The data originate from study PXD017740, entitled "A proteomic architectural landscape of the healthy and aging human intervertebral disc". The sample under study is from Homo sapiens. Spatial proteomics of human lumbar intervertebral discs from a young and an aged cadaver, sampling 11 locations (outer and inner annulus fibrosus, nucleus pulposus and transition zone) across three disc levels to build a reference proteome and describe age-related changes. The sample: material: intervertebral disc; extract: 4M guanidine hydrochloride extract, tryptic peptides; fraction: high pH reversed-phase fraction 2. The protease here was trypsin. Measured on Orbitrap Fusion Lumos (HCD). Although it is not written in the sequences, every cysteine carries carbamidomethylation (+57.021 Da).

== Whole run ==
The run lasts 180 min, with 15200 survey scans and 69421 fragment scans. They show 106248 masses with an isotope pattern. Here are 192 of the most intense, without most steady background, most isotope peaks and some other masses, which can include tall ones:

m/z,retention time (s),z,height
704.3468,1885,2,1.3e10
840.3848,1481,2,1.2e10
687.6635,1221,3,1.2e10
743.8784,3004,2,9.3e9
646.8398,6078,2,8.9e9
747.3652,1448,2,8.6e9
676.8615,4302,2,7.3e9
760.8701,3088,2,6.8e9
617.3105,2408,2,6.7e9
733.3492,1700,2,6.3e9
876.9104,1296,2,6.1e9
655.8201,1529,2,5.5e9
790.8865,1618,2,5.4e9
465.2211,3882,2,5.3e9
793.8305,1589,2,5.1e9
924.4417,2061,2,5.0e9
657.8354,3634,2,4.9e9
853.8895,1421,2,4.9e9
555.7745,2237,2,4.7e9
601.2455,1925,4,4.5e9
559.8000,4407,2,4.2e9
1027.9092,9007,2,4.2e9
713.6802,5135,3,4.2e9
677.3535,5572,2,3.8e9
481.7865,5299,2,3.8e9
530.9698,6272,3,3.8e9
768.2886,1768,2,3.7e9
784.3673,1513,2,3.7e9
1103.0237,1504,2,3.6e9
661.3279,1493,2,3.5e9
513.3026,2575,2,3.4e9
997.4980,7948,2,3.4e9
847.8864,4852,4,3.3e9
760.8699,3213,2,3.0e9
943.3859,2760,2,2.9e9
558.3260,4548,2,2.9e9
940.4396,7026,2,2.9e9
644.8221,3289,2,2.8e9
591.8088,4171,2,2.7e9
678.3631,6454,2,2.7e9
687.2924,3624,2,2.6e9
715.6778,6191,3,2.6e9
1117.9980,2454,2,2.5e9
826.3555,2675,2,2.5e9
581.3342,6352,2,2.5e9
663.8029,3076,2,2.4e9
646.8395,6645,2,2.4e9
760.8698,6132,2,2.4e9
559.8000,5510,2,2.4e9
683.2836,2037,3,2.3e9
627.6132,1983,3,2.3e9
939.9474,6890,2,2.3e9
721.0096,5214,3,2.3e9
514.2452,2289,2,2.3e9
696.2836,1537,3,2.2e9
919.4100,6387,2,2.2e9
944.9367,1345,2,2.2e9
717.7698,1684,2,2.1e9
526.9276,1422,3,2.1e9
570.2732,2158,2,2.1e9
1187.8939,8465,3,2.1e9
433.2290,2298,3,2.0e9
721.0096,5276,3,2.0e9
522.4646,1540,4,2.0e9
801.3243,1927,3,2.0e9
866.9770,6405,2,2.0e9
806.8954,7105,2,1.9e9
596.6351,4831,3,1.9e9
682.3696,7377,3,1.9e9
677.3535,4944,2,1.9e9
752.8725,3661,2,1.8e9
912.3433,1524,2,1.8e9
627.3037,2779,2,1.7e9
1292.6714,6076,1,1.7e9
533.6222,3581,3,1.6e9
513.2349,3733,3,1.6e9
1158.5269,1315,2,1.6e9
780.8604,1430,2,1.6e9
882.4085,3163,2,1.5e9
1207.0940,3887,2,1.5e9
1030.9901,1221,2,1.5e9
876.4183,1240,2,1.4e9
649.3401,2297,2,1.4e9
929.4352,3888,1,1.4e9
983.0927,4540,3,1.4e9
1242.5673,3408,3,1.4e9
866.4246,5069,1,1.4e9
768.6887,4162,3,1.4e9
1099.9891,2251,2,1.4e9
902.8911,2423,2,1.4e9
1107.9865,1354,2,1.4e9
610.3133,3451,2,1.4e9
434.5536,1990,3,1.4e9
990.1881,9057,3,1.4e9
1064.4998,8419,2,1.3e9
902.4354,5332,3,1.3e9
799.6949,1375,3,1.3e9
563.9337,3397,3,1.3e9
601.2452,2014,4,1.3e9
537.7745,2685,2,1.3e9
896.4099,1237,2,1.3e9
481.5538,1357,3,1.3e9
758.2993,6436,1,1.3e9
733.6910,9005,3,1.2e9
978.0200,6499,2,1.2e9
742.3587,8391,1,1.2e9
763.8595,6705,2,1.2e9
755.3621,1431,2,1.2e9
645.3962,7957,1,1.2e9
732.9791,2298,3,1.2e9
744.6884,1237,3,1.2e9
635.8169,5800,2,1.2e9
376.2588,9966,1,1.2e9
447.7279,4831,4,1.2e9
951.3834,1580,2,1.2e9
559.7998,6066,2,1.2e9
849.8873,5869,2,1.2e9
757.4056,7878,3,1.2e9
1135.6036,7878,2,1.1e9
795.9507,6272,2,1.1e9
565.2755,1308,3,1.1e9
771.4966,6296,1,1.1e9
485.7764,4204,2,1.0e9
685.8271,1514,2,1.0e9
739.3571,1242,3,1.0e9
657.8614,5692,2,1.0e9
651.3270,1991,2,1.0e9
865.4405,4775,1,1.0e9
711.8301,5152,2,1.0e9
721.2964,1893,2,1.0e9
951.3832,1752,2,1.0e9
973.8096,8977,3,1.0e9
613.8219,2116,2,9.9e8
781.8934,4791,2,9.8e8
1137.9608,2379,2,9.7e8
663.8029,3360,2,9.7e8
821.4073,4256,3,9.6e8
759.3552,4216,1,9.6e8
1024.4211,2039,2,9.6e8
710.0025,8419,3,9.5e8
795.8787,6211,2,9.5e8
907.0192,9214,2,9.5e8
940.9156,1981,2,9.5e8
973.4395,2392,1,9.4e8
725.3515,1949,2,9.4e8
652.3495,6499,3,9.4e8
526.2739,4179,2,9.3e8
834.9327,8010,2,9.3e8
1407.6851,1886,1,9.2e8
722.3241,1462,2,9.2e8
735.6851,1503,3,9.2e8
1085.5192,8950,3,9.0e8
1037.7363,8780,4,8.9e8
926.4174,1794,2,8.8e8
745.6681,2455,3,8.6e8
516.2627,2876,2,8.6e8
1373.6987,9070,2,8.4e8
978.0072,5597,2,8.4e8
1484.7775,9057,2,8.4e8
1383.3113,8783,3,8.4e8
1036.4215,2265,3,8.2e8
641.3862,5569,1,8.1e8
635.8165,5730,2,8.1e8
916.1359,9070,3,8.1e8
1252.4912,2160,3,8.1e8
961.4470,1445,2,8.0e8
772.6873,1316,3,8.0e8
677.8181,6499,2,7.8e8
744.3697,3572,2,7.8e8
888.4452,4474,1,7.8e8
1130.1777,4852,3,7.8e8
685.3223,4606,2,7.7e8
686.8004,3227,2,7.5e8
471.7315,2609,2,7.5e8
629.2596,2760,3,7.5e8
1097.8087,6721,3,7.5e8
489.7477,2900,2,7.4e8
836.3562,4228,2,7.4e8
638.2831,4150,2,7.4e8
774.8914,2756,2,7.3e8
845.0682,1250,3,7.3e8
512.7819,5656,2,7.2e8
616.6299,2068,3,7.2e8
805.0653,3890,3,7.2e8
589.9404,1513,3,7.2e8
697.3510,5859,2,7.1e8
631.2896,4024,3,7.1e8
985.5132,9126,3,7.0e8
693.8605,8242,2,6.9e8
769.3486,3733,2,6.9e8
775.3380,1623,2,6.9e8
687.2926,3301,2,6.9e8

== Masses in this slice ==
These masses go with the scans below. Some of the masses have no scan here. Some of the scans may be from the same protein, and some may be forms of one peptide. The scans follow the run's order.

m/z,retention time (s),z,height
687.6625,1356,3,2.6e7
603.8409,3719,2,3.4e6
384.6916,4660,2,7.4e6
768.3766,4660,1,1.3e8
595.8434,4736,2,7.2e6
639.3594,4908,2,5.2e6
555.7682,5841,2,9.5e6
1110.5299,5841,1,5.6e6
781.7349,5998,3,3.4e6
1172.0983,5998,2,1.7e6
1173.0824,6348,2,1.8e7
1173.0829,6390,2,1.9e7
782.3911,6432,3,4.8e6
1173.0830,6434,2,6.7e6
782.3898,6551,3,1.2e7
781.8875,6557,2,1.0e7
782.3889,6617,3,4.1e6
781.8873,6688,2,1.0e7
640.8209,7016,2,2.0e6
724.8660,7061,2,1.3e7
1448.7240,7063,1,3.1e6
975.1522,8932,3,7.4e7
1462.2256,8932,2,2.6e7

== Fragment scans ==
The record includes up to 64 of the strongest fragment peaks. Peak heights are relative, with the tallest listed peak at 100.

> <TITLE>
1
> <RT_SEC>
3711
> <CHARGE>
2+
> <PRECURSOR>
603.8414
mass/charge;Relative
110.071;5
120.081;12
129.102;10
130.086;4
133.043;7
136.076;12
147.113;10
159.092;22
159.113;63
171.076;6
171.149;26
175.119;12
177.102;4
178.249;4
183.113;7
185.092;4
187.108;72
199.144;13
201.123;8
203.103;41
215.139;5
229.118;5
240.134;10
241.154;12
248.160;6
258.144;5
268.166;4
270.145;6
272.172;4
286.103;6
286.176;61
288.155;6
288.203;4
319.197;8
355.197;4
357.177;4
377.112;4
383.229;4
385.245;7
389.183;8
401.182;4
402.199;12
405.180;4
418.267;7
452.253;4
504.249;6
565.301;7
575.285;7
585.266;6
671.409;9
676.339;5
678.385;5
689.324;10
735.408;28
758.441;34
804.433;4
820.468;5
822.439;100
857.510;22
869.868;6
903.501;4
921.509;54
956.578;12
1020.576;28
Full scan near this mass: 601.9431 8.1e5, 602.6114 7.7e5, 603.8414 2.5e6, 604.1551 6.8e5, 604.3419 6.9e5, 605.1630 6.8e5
Top candidate: SVVVSGLM(ox)VATK
Probability correct: 0.99
Source protein: Fibronectin (FN1, P02751)
Peak identities:
147.113  y_1
248.160  y_2
319.197  y_3
418.267  y_4
565.301  y_5
678.385  y_6
735.408  y_7
822.439  y_8
921.509  y_9
1020.576  y_10
187.108  b_2
286.176  b_3
385.245  b_4
129.102  y_1-H2O
130.086  y_1-NH3
671.409  y_7-CH4SO
758.441  y_8-CH4SO
804.433  y_8-H2O
857.510  y_9-CH4SO
903.501  y_9-H2O
452.253  y_9-H2O^2
956.578  y_10-CH4SO
268.166  b_3-H2O
159.113  a_2
171.149  internal-VV-CO
199.144  internal-VV
240.134  internal-SGL-H2O
258.144  internal-SGL
405.180  internal-SGLM(ox)

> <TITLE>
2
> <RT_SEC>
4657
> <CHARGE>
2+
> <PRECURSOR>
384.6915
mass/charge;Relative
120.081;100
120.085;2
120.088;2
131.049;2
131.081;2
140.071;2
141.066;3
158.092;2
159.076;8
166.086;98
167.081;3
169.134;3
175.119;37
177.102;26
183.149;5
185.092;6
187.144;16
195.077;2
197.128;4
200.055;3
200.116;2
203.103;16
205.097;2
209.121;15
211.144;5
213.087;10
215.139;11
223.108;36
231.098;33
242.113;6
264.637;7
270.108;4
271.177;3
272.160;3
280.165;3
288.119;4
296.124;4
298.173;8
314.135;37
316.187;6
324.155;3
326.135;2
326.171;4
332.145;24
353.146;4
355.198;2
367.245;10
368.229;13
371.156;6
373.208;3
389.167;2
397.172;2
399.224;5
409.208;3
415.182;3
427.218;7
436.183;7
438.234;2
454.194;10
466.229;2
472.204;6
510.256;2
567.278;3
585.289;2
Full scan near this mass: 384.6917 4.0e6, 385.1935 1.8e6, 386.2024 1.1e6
Top candidate: TETITGF
Probability correct: 0.95
Source protein: Fibronectin (FN1, P02751)
Peak identities:
166.086  y_1
223.108  y_2
324.155  y_3
231.098  b_2
332.145  b_3
205.097  y_2-H2O
213.087  b_2-H2O
314.135  b_3-H2O
427.218  b_4-H2O
585.289  b_6-H2O
203.103  a_2
131.081  internal-TG-CO
141.066  internal-TG-H2O
159.076  internal-TG
187.144  internal-TI-CO
197.128  internal-TI-H2O
215.139  internal-TI
272.160  internal-ITG
298.173  internal-TIT-H2O
316.187  internal-TIT
373.208  internal-TITG
120.081  Imm-F

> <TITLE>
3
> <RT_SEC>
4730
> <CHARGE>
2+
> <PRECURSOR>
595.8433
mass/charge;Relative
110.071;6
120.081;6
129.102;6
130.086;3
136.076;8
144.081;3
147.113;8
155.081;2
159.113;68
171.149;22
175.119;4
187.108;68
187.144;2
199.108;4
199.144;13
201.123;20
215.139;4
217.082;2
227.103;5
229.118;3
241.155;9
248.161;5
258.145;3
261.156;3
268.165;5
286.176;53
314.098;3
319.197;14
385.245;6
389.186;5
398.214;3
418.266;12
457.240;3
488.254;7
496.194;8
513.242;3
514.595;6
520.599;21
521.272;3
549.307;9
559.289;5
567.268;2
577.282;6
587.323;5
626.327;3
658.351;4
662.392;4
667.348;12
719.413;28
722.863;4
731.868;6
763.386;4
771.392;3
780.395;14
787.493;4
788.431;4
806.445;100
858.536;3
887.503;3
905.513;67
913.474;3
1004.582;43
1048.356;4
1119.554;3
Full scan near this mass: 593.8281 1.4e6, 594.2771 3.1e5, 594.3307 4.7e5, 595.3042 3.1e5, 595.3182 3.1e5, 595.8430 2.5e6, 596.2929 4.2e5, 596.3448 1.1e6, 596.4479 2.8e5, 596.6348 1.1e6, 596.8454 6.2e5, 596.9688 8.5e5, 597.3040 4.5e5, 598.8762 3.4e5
Against scan 1, this peptide measures about 16.00 Da lighter. The peaks in common include scan 1's b_2, b_3, b_4, y_1, y_2, y_3 and y_4. Moved by the same mass: that scan's y_5 to 549.307, y_6 to 662.392, y_7 to 719.413, y_8 to 806.445, y_9 to 905.513.
Top candidate: SVVVSGLMVATK
Probability correct: 0.99
Source protein: Fibronectin (FN1, P02751)
Peak identities:
147.113  y_1
248.161  y_2
319.197  y_3
418.266  y_4
549.307  y_5
662.392  y_6
719.413  y_7
806.445  y_8
905.513  y_9
1004.582  y_10
187.108  b_2
286.176  b_3
385.245  b_4
129.102  y_1-H2O
130.086  y_1-NH3
788.431  y_8-H2O
887.503  y_9-H2O
268.165  b_3-H2O
159.113  a_2
171.149  internal-VV-CO
199.144  internal-VV
258.145  internal-SGL
389.186  internal-SGLM

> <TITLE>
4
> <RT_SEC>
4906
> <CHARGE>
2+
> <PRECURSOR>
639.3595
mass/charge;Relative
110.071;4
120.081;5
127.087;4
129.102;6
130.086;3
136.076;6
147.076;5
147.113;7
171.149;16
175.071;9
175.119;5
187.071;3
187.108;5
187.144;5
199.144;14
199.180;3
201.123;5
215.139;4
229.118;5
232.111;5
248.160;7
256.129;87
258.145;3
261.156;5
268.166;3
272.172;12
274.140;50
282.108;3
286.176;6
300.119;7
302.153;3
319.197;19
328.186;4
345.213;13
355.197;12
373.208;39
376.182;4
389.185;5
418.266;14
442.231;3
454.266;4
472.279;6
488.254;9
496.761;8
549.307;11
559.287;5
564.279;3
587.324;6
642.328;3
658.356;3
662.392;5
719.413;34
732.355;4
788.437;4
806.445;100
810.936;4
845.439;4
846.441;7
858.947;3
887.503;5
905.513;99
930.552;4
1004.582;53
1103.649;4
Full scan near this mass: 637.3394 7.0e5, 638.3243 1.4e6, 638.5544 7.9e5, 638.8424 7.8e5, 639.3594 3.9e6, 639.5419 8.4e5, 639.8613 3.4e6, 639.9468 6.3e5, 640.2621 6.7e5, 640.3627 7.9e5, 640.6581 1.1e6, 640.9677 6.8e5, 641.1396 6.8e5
Compared with scan 3, this peptide measures about 87.03 Da heavier. Recurring here: scan 3's y_3, y_4, y_5, y_6, y_7, y_8, y_9 and y_10. Moved by the same mass: that scan's b_2 to 274.140 (b_3 here), b_3 to 373.208 (b_4 here), b_4 to 472.279 (b_5 here).
Top candidate: SSVVVSGLMVATK
Probability correct: 0.99
Source protein: Fibronectin (FN1, P02751)
Peak identities:
147.113  y_1
248.160  y_2
319.197  y_3
418.266  y_4
549.307  y_5
662.392  y_6
719.413  y_7
806.445  y_8
905.513  y_9
1004.582  y_10
1103.649  y_11
175.071  b_2
274.140  b_3
373.208  b_4
472.279  b_5
129.102  y_1-H2O
130.086  y_1-NH3
788.437  y_8-H2O
887.503  y_9-H2O
256.129  b_3-H2O
355.197  b_4-H2O
454.266  b_5-H2O
147.076  a_2
345.213  a_4
171.149  internal-VV-CO
187.108  internal-SV
199.144  internal-VV
258.145  internal-SGL
268.166  internal-SVV-H2O
286.176  internal-SVV
302.153  internal-GLM
389.185  internal-SGLM

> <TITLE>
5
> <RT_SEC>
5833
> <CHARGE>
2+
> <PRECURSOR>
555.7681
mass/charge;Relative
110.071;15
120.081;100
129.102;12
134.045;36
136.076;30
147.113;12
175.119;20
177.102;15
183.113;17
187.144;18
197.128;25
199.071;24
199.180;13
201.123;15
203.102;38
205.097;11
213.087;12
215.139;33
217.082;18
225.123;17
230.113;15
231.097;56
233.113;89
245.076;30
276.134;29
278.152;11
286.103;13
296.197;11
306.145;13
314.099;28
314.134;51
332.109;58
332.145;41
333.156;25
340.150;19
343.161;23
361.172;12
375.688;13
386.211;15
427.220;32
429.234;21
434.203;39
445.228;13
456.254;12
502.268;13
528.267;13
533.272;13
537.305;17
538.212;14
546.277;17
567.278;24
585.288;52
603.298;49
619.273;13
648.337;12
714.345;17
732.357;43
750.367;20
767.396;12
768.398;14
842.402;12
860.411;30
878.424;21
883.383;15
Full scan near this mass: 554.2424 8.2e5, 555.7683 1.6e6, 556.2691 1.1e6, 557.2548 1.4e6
Top candidate: TETITGFQVD
Probability correct: 0.99
Source protein: Fibronectin (FN1, P02751)
Peak identities:
134.045  y_1
233.113  y_2
361.172  y_3
231.097  b_2
332.145  b_3
445.228  b_4
546.277  b_5
603.298  b_6
750.367  b_7
878.424  b_8
343.161  y_3-H2O
213.087  b_2-H2O
314.134  b_3-H2O
427.220  b_4-H2O
528.267  b_5-H2O
585.288  b_6-H2O
732.357  b_7-H2O
860.411  b_8-H2O
203.102  a_2
177.102  internal-GF-CO
187.144  internal-TI-CO
197.128  internal-TI-H2O
205.097  internal-GF
215.139  internal-TI
276.134  internal-FQ
306.145  internal-TGF
333.156  internal-GFQ
434.203  internal-TGFQ
120.081  Imm-F

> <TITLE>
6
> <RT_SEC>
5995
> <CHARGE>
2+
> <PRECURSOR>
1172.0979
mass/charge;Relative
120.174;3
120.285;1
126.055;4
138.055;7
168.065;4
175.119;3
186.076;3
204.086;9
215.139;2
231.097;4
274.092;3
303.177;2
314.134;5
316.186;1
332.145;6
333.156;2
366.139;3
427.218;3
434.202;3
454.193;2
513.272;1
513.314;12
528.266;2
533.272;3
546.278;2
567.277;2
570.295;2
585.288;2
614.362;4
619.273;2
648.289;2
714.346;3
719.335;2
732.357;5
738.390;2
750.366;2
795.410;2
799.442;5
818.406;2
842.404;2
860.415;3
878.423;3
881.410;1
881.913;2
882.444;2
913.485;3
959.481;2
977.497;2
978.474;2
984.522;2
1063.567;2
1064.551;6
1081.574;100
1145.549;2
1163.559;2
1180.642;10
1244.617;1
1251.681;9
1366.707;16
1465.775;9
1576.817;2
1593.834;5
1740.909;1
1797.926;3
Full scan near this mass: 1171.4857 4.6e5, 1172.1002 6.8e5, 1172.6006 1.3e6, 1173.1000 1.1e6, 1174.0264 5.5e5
Relative to scan 5, the neutral mass is about 1232.66 Da heavier. Shared peaks include that scan's b_2, b_3, b_5, b_7 and b_8. Moved by the same mass: that scan's y_1 to 1366.707 (y_13 here), y_2 to 1465.775 (y_14 here), y_3 to 1593.834 (y_15 here).
Top candidate: TETITGFQVDAVPANGQTPIQR
Probability correct: 0.99
Source protein: Fibronectin (FN1, P02751)
Peak identities:
175.119  y_1
303.177  y_2
513.314  y_4
614.362  y_5
799.442  y_7
913.485  y_8
984.522  y_9
1081.574  y_10
1180.642  y_11
1251.681  y_12
1366.707  y_13
1465.775  y_14
1593.834  y_15
1740.909  y_16
1797.926  y_17
231.097  b_2
332.145  b_3
546.278  b_5
750.366  b_7
878.423  b_8
977.497  b_9
1163.559  b_11
1063.567  y_10-H2O
1064.551  y_10-NH3
1576.817  y_15-NH3
314.134  b_3-H2O
427.218  b_4-H2O
528.266  b_5-H2O
585.288  b_6-H2O
732.357  b_7-H2O
860.415  b_8-H2O
959.481  b_9-H2O
1145.549  b_11-H2O
1244.617  b_12-H2O
215.139  internal-TI
316.186  internal-TIT
333.156  internal-GFQ
434.202  internal-TGFQ

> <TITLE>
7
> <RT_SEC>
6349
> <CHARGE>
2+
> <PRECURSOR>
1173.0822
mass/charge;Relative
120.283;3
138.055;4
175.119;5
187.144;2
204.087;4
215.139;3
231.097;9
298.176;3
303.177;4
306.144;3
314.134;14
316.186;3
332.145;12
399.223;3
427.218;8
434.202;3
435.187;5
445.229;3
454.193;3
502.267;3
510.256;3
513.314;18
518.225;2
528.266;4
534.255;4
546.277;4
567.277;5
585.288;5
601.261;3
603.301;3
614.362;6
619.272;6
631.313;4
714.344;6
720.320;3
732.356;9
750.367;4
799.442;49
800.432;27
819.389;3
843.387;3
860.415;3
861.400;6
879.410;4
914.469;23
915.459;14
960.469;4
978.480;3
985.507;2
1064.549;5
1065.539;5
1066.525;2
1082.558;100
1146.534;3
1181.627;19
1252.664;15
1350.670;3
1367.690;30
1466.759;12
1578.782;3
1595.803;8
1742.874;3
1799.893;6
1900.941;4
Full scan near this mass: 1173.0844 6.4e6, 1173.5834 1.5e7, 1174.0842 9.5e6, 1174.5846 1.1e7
Relative to scan 6, the neutral mass is about 1.97 Da heavier. Recurring here: scan 6's b_3, b_5, b_7, y_1, y_2, y_4, y_5 and y_7. Shifted by that mass: that scan's y_15 to 1595.803, y_16 to 1742.874, y_17 to 1799.893.
Top candidate: TETITGFQ(deam)VDAVPAN(deam)GQTPIQR
Probability correct: 0.98
Source protein: Fibronectin (FN1, P02751)
Peak identities:
175.119  y_1
303.177  y_2
513.314  y_4
614.362  y_5
799.442  y_7
914.469  y_8
985.507  y_9
1082.558  y_10
1181.627  y_11
1252.664  y_12
1367.690  y_13
1466.759  y_14
1595.803  y_15
1742.874  y_16
1799.893  y_17
1900.941  y_18
231.097  b_2
332.145  b_3
445.229  b_4
546.277  b_5
603.301  b_6
750.367  b_7
879.410  b_8
978.480  b_9
1064.549  y_10-H2O
1065.539  y_10-NH3
1350.670  y_13-NH3
1578.782  y_15-NH3
314.134  b_3-H2O
427.218  b_4-H2O
528.266  b_5-H2O
585.288  b_6-H2O
732.356  b_7-H2O
861.400  b_8-H2O
960.469  b_9-H2O
1146.534  b_11-H2O
187.144  internal-TI-CO
215.139  internal-TI
298.176  internal-TIT-H2O
306.144  internal-TGF
316.186  internal-TIT
435.187  internal-TGFQ(deam)

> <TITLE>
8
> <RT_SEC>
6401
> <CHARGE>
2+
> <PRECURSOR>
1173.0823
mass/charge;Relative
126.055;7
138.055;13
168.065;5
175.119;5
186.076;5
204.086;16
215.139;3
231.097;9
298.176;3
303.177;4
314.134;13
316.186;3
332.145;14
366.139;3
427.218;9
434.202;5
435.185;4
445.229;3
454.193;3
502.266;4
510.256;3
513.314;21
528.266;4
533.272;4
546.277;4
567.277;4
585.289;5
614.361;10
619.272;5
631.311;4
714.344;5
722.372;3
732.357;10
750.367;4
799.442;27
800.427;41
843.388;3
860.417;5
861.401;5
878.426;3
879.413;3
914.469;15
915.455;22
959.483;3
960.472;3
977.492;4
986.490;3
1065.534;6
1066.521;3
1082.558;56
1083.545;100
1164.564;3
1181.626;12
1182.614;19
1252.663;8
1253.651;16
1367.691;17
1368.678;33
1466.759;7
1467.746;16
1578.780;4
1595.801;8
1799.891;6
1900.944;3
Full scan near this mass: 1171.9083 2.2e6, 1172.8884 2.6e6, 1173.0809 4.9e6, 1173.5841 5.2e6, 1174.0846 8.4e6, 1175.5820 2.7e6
The same precursor as scan 7. A modification may sit on another residue here, which would move the fragments between the two sites. Recurring here: that scan's b_7, y_1, y_2, y_4, y_5, y_15, y_17 and y_18.
Top candidate: TETITGFQVDAVPAN(deam)GQ(deam)TPIQR
Probability correct: 0.98
Source protein: Fibronectin (FN1, P02751)
Peak identities:
175.119  y_1
303.177  y_2
513.314  y_4
614.361  y_5
800.427  y_7
915.455  y_8
986.490  y_9
1083.545  y_10
1182.614  y_11
1253.651  y_12
1368.678  y_13
1467.746  y_14
1595.801  y_15
1799.891  y_17
1900.944  y_18
231.097  b_2
332.145  b_3
445.229  b_4
546.277  b_5
750.367  b_7
878.426  b_8
977.492  b_9
1065.534  y_10-H2O
1066.521  y_10-NH3
1578.780  y_15-NH3
314.134  b_3-H2O
427.218  b_4-H2O
528.266  b_5-H2O
585.289  b_6-H2O
732.357  b_7-H2O
860.417  b_8-H2O
861.401  b_8-NH3
959.483  b_9-H2O
960.472  b_9-NH3
722.372  a_7
1164.564  precursor-NH3^2
215.139  internal-TI
298.176  internal-TIT-H2O
316.186  internal-TIT
434.202  internal-TGFQ

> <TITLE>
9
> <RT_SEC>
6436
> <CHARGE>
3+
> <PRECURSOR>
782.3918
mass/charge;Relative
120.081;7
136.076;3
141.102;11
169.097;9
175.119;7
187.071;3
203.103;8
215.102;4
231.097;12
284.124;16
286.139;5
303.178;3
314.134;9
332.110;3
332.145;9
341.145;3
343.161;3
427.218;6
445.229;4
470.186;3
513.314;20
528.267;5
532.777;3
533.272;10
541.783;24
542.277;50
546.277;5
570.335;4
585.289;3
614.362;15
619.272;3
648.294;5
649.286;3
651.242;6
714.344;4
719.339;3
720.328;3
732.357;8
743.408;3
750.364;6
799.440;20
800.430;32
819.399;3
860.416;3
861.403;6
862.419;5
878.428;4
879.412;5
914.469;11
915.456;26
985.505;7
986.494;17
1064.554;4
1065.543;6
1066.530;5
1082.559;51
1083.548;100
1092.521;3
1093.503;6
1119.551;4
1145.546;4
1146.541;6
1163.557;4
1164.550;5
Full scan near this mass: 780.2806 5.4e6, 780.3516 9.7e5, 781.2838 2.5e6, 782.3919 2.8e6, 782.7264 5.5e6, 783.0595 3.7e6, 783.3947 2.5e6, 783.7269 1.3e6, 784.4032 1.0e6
The same neutral mass as scan 8, in a different charge state. Recurring here: scan 8's y_1, y_2, y_4, y_5, y_7, y_8, y_9 and y_10.
Top candidate: TETITGFQVDAVPAN(deam)GQ(deam)TPIQR
Probability correct: 0.90
Source protein: Fibronectin (FN1, P02751)
Peak identities:
175.119  y_1
303.178  y_2
513.314  y_4
614.362  y_5
743.408  y_6
800.430  y_7
915.456  y_8
986.494  y_9
1083.548  y_10
542.277  y_10^2
231.097  b_2
332.145  b_3
445.229  b_4
546.277  b_5
750.364  b_7
878.428  b_8
1092.521  b_10
1163.557  b_11
1065.543  y_10-H2O
1066.530  y_10-NH3
533.272  y_10-H2O^2
314.134  b_3-H2O
427.218  b_4-H2O
528.267  b_5-H2O
585.289  b_6-H2O
732.357  b_7-H2O
860.416  b_8-H2O
861.403  b_8-NH3
1145.546  b_11-H2O
1146.541  b_11-NH3
203.103  a_2
141.102  internal-PA-CO
169.097  internal-PA
187.071  internal-DA
215.102  internal-VD
284.124  internal-PAN(deam)
286.139  internal-VDA
341.145  internal-PAN(deam)G
343.161  internal-QVD
470.186  internal-PAN(deam)GQ(deam)
120.081  Imm-F

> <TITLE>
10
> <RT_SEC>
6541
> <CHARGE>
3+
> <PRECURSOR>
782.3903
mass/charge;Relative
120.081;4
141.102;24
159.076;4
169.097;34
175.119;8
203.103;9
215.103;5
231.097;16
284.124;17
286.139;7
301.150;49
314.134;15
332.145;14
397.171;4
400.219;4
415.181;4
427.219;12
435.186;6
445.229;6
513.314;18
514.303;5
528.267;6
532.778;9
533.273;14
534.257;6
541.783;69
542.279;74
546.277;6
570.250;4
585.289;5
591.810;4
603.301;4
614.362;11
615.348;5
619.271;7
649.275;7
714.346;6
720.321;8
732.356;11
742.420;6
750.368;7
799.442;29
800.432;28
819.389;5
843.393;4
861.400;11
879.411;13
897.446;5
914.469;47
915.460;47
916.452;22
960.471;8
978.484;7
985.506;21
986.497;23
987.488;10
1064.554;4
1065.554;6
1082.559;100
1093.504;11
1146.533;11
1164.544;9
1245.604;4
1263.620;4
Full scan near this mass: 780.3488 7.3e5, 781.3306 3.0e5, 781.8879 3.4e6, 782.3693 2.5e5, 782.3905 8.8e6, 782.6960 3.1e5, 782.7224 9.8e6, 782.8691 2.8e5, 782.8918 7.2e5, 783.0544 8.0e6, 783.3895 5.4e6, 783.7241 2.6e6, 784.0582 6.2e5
The same neutral mass as scan 7, in a different charge state, but 3 min later. Recurring here: that scan's b_9, y_1, y_4, y_5, y_7, y_8, y_9 and y_10.
Top candidate: TETITGFQ(deam)VDAVPAN(deam)GQTPIQR
Probability correct: 0.98
Source protein: Fibronectin (FN1, P02751)
Peak identities:
175.119  y_1
513.314  y_4
614.362  y_5
742.420  y_6
799.442  y_7
914.469  y_8
985.506  y_9
1082.559  y_10
541.783  y_10^2
231.097  b_2
332.145  b_3
445.229  b_4
546.277  b_5
603.301  b_6
750.368  b_7
879.411  b_8
978.484  b_9
1093.504  b_10
1164.544  b_11
1263.620  b_12
897.446  y_8-NH3
1064.554  y_10-H2O
532.778  y_10-H2O^2
533.273  y_10-NH3^2
314.134  b_3-H2O
427.219  b_4-H2O
528.267  b_5-H2O
585.289  b_6-H2O
732.356  b_7-H2O
861.400  b_8-H2O
960.471  b_9-H2O
1146.533  b_11-H2O
1245.604  b_12-H2O
203.103  a_2
141.102  internal-PA-CO
159.076  internal-TG
169.097  internal-PA
215.103  internal-VD
284.124  internal-PAN(deam)
286.139  internal-VDA
415.181  internal-Q(deam)VDA
435.186  internal-TGFQ(deam)
570.250  internal-PAN(deam)GQT
120.081  Imm-F

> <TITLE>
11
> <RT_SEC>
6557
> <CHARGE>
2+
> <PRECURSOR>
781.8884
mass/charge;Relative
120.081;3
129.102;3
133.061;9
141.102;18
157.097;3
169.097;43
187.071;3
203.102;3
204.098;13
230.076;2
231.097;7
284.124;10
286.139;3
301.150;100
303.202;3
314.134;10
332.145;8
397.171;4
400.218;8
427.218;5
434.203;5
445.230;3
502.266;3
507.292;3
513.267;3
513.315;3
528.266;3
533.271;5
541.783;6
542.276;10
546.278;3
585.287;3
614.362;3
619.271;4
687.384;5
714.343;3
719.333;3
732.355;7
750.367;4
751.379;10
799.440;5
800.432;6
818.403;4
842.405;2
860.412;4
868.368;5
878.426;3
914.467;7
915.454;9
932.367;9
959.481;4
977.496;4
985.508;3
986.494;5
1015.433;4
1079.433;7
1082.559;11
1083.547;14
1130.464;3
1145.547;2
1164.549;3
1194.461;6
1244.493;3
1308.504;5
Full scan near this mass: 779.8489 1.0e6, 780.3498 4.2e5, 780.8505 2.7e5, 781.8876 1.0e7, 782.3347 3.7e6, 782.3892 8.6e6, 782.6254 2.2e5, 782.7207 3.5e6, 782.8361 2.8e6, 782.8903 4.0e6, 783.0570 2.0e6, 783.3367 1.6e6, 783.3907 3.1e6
Compared with scan 5, this peptide measures about 452.24 Da heavier. Shared peaks include scan 5's b_2, b_3, b_4, b_5, b_7 and b_8.
Top candidate: TETITGFQVDAVPAN
Probability correct: 0.99
Source protein: Fibronectin (FN1, P02751)
Peak identities:
133.061  y_1
204.098  y_2
301.150  y_3
400.218  y_4
231.097  b_2
332.145  b_3
445.230  b_4
546.278  b_5
750.367  b_7
878.426  b_8
977.496  b_9
187.071  y_2-NH3
284.124  y_3-NH3
314.134  b_3-H2O
427.218  b_4-H2O
528.266  b_5-H2O
585.287  b_6-H2O
732.355  b_7-H2O
860.412  b_8-H2O
959.481  b_9-H2O
1145.547  b_11-H2O
203.102  a_2
141.102  internal-PA-CO
169.097  internal-PA
286.139  internal-VDA
434.203  internal-TGFQ
120.081  Imm-F

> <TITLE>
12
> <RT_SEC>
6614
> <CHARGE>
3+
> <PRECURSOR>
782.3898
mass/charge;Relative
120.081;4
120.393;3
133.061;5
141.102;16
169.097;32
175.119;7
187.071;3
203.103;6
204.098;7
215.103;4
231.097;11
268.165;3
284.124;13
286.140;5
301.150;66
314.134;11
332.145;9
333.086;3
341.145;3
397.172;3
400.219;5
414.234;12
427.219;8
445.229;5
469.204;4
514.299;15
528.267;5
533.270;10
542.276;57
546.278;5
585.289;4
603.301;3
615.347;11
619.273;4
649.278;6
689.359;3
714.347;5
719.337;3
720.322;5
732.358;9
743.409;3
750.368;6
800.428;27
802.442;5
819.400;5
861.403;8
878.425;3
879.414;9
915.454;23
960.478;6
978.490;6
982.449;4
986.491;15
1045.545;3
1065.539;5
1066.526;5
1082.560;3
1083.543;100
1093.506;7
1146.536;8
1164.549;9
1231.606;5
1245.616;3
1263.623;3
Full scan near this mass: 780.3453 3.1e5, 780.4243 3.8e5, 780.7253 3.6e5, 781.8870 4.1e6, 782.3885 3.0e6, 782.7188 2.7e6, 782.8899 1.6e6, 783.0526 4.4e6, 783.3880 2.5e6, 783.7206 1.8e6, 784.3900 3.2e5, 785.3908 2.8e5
The same precursor as scan 10. A modification may sit on another residue here, which would move the fragments between the two sites. The peaks in common include scan 10's b_2, b_3, b_4, b_5, b_6, b_7 and y_1.
Top candidate: TETITGFQVDAVPAN(deam)GQTPIQ(deam)R
Probability correct: 0.99
Source protein: Fibronectin (FN1, P02751)
Peak identities:
175.119  y_1
514.299  y_4
615.347  y_5
743.409  y_6
800.428  y_7
915.454  y_8
986.491  y_9
1083.543  y_10
542.276  y_10^2
231.097  b_2
332.145  b_3
445.229  b_4
546.278  b_5
603.301  b_6
750.368  b_7
878.425  b_8
400.219  y_3-NH3
1065.539  y_10-H2O
1066.526  y_10-NH3
533.270  y_10-H2O^2
314.134  b_3-H2O
427.219  b_4-H2O
528.267  b_5-H2O
585.289  b_6-H2O
732.358  b_7-H2O
861.403  b_8-NH3
1146.536  b_11-NH3
203.103  a_2
141.102  internal-PA-CO
169.097  internal-PA
187.071  internal-DA
215.103  internal-VD
268.165  internal-AVP
284.124  internal-PAN(deam)
286.140  internal-VDA
341.145  internal-PAN(deam)G
469.204  internal-PAN(deam)GQ
120.081  Imm-F

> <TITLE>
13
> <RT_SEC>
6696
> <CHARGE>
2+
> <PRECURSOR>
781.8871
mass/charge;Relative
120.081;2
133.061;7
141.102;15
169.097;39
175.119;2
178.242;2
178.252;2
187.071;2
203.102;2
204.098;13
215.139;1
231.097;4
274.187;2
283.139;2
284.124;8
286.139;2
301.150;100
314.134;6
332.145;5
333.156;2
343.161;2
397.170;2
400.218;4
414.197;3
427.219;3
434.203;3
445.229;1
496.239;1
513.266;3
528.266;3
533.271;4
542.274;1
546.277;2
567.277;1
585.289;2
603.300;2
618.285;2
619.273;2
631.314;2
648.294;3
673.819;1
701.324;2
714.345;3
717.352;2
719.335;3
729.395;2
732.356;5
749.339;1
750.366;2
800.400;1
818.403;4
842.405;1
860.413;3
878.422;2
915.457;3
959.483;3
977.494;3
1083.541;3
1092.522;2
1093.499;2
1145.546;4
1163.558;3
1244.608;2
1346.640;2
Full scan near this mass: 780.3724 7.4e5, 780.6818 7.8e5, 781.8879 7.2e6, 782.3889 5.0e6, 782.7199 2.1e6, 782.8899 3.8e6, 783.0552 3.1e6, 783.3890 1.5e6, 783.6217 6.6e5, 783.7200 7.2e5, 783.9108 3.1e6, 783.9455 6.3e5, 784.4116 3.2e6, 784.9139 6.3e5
The same precursor as scan 11, but 2 min later. Shared peaks include that scan's b_5, b_7, b_8, b_9, y_1, y_2, y_3 and y_4.
Top candidate: TETITGFQVDAVPAN
Probability correct: 0.99
Source protein: Fibronectin (FN1, P02751)
Peak identities:
133.061  y_1
204.098  y_2
301.150  y_3
400.218  y_4
231.097  b_2
332.145  b_3
445.229  b_4
546.277  b_5
603.300  b_6
750.366  b_7
878.422  b_8
977.494  b_9
1092.522  b_10
1163.558  b_11
187.071  y_2-NH3
283.139  y_3-H2O
284.124  y_3-NH3
314.134  b_3-H2O
427.219  b_4-H2O
528.266  b_5-H2O
585.289  b_6-H2O
732.356  b_7-H2O
860.413  b_8-H2O
959.483  b_9-H2O
1145.546  b_11-H2O
1244.608  b_12-H2O
203.102  a_2
141.102  internal-PA-CO
169.097  internal-PA
215.139  internal-TI
286.139  internal-VDA
333.156  internal-GFQ
343.161  internal-QVD
414.197  internal-QVDA
434.203  internal-TGFQ
120.081  Imm-F

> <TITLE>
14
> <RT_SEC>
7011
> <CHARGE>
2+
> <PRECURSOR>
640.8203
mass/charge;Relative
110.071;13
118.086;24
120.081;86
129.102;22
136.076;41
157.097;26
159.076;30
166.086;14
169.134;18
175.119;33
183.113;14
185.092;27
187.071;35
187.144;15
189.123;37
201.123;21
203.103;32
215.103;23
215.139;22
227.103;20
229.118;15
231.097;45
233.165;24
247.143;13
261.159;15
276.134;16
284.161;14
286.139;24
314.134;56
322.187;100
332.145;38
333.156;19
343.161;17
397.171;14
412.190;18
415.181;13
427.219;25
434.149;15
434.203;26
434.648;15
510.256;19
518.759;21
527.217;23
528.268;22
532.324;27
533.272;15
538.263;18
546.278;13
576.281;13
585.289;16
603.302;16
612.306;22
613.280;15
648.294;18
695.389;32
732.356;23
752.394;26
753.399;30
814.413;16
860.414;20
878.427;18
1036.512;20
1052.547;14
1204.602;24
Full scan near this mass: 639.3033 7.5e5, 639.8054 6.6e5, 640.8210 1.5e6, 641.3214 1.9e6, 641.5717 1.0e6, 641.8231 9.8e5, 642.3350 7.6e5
Against scan 5, the neutral mass is about 170.10 Da heavier. Recurring here: scan 5's b_2, b_3, b_5, b_6 and b_8.
Top candidate: TETITGFQVDAV
Probability correct: 0.99
Source protein: Fibronectin (FN1, P02751)
Peak identities:
118.086  y_1
189.123  y_2
231.097  b_2
332.145  b_3
546.278  b_5
603.302  b_6
878.427  b_8
286.139  y_3-H2O
314.134  b_3-H2O
427.219  b_4-H2O
528.268  b_5-H2O
585.289  b_6-H2O
732.356  b_7-H2O
860.414  b_8-H2O
203.103  a_2
333.156  internal-GFQ
343.161  internal-QVD
434.203  internal-TGFQ
120.081  Imm-F

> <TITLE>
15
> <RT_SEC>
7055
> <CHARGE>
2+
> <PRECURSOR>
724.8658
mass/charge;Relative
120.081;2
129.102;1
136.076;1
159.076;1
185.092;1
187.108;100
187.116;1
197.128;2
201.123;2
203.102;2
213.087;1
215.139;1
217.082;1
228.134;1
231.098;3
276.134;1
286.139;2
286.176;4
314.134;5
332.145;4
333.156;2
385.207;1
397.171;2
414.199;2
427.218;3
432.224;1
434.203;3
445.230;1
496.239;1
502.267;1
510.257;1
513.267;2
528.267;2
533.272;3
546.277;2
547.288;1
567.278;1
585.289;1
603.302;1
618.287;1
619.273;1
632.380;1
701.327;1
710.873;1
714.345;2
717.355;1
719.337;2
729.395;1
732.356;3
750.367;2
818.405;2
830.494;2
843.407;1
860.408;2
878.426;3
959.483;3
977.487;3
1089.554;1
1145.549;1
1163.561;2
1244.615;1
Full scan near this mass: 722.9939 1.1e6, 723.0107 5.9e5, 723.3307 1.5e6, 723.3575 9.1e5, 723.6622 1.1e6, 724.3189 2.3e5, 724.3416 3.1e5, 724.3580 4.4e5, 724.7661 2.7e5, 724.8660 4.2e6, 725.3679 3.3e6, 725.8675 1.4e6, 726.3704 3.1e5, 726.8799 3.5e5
Against scan 13, the neutral mass is about 114.04 Da lighter. Shared peaks include that scan's b_3, b_4, b_5, b_6, b_7, b_8, b_9 and b_11. Moved by the same mass: scan 13's y_3 to 187.108 (y_2 here), y_4 to 286.176 (y_3 here).
Top candidate: TETITGFQVDAVPA
Probability correct: 0.99
Source protein: Fibronectin (FN1, P02751)
Peak identities:
187.108  y_2
286.176  y_3
231.098  b_2
332.145  b_3
445.230  b_4
546.277  b_5
603.302  b_6
750.367  b_7
878.426  b_8
977.487  b_9
1163.561  b_11
213.087  b_2-H2O
314.134  b_3-H2O
427.218  b_4-H2O
528.267  b_5-H2O
585.289  b_6-H2O
732.356  b_7-H2O
860.408  b_8-H2O
959.483  b_9-H2O
1145.549  b_11-H2O
1244.615  b_12-H2O
203.102  a_2
159.076  internal-TG
197.128  internal-VP
215.139  internal-TI
228.134  internal-QV
276.134  internal-FQ
286.139  internal-VDA
333.156  internal-GFQ
385.207  internal-VDAV
414.199  internal-QVDA
432.224  internal-GFQV
434.203  internal-TGFQ
120.081  Imm-F

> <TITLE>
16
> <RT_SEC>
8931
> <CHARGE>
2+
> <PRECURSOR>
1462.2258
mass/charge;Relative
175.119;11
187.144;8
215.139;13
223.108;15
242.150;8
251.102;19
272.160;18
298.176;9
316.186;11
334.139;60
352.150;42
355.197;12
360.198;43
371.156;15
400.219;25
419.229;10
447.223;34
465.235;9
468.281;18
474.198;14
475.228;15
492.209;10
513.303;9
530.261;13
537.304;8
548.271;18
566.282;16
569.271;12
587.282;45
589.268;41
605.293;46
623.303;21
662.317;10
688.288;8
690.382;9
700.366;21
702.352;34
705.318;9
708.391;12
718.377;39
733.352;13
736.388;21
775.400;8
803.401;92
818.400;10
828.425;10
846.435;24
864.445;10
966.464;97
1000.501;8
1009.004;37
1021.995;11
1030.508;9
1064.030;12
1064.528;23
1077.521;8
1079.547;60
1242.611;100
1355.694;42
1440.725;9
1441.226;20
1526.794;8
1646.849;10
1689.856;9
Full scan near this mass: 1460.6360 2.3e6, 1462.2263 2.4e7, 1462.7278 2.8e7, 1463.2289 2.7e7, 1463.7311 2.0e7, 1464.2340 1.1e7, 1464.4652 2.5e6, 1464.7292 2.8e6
Top candidate: SYTITGLQPGTDYK(carb)IYLYTLNDNAR
Probability correct: 0.90
Source protein: Fibronectin (FN1, P02751)
Peak identities:
175.119  y_1
360.198  y_3
475.228  y_4
589.268  y_5
702.352  y_6
803.401  y_7
966.464  y_8
1079.547  y_9
1242.611  y_10
1355.694  y_11
1526.794  y_12
1689.856  y_13
1030.508  y_17^2
251.102  b_2
352.150  b_3
465.235  b_4
566.282  b_5
623.303  b_6
736.388  b_7
864.445  b_8
1021.995  y_17-NH3^2
334.139  b_3-H2O
447.223  b_4-H2O
548.271  b_5-H2O
605.293  b_6-H2O
718.377  b_7-H2O
846.435  b_8-H2O
1000.501  b_10-H2O
223.108  a_2
708.391  a_7
187.144  internal-TI-CO
215.139  internal-TI
242.150  internal-LQ
272.160  internal-ITG
298.176  internal-TIT-H2O
316.186  internal-TIT
371.156  internal-PGTD
400.219  internal-TGLQ
705.318  internal-PGTDYK(carb)

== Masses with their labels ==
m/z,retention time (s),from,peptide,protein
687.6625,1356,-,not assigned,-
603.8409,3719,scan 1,SVVVSGLM(ox)VATK,FN1
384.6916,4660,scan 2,TETITGF,FN1
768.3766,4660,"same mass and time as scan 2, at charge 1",TETITGF,FN1
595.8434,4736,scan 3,SVVVSGLMVATK,FN1
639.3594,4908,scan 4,SSVVVSGLMVATK,FN1
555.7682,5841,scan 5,TETITGFQVD,FN1
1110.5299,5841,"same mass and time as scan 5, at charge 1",TETITGFQVD,FN1
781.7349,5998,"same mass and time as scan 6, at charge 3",TETITGFQVDAVPANGQTPIQR,FN1
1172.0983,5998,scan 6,TETITGFQVDAVPANGQTPIQR,FN1
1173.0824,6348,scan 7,TETITGFQ(deam)VDAVPAN(deam)GQTPIQR,FN1
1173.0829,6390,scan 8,TETITGFQVDAVPAN(deam)GQ(deam)TPIQR,FN1
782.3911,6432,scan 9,TETITGFQVDAVPAN(deam)GQ(deam)TPIQR,FN1
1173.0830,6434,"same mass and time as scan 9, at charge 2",TETITGFQVDAVPAN(deam)GQ(deam)TPIQR,FN1
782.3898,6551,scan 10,TETITGFQ(deam)VDAVPAN(deam)GQTPIQR,FN1
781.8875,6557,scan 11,TETITGFQVDAVPAN,FN1
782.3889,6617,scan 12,TETITGFQVDAVPAN(deam)GQTPIQ(deam)R,FN1
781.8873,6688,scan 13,TETITGFQVDAVPAN,FN1
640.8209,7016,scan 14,TETITGFQVDAV,FN1
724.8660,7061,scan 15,TETITGFQVDAVPA,FN1
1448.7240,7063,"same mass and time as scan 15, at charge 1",TETITGFQVDAVPA,FN1
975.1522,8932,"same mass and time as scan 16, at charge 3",SYTITGLQPGTDYK(carb)IYLYTLNDNAR,FN1
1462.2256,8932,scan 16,SYTITGLQPGTDYK(carb)IYLYTLNDNAR,FN1

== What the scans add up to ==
- Scans 1, 2, 3, 4, 5, 6, 7, 8, 9, 10, 11, 12, 13, 14, 15 and 16: 9 peptides of Fibronectin (FN1, P02751). These scans cover residues 1866-1878, 1929-1950 and 1958-1982 of its 2477 residues.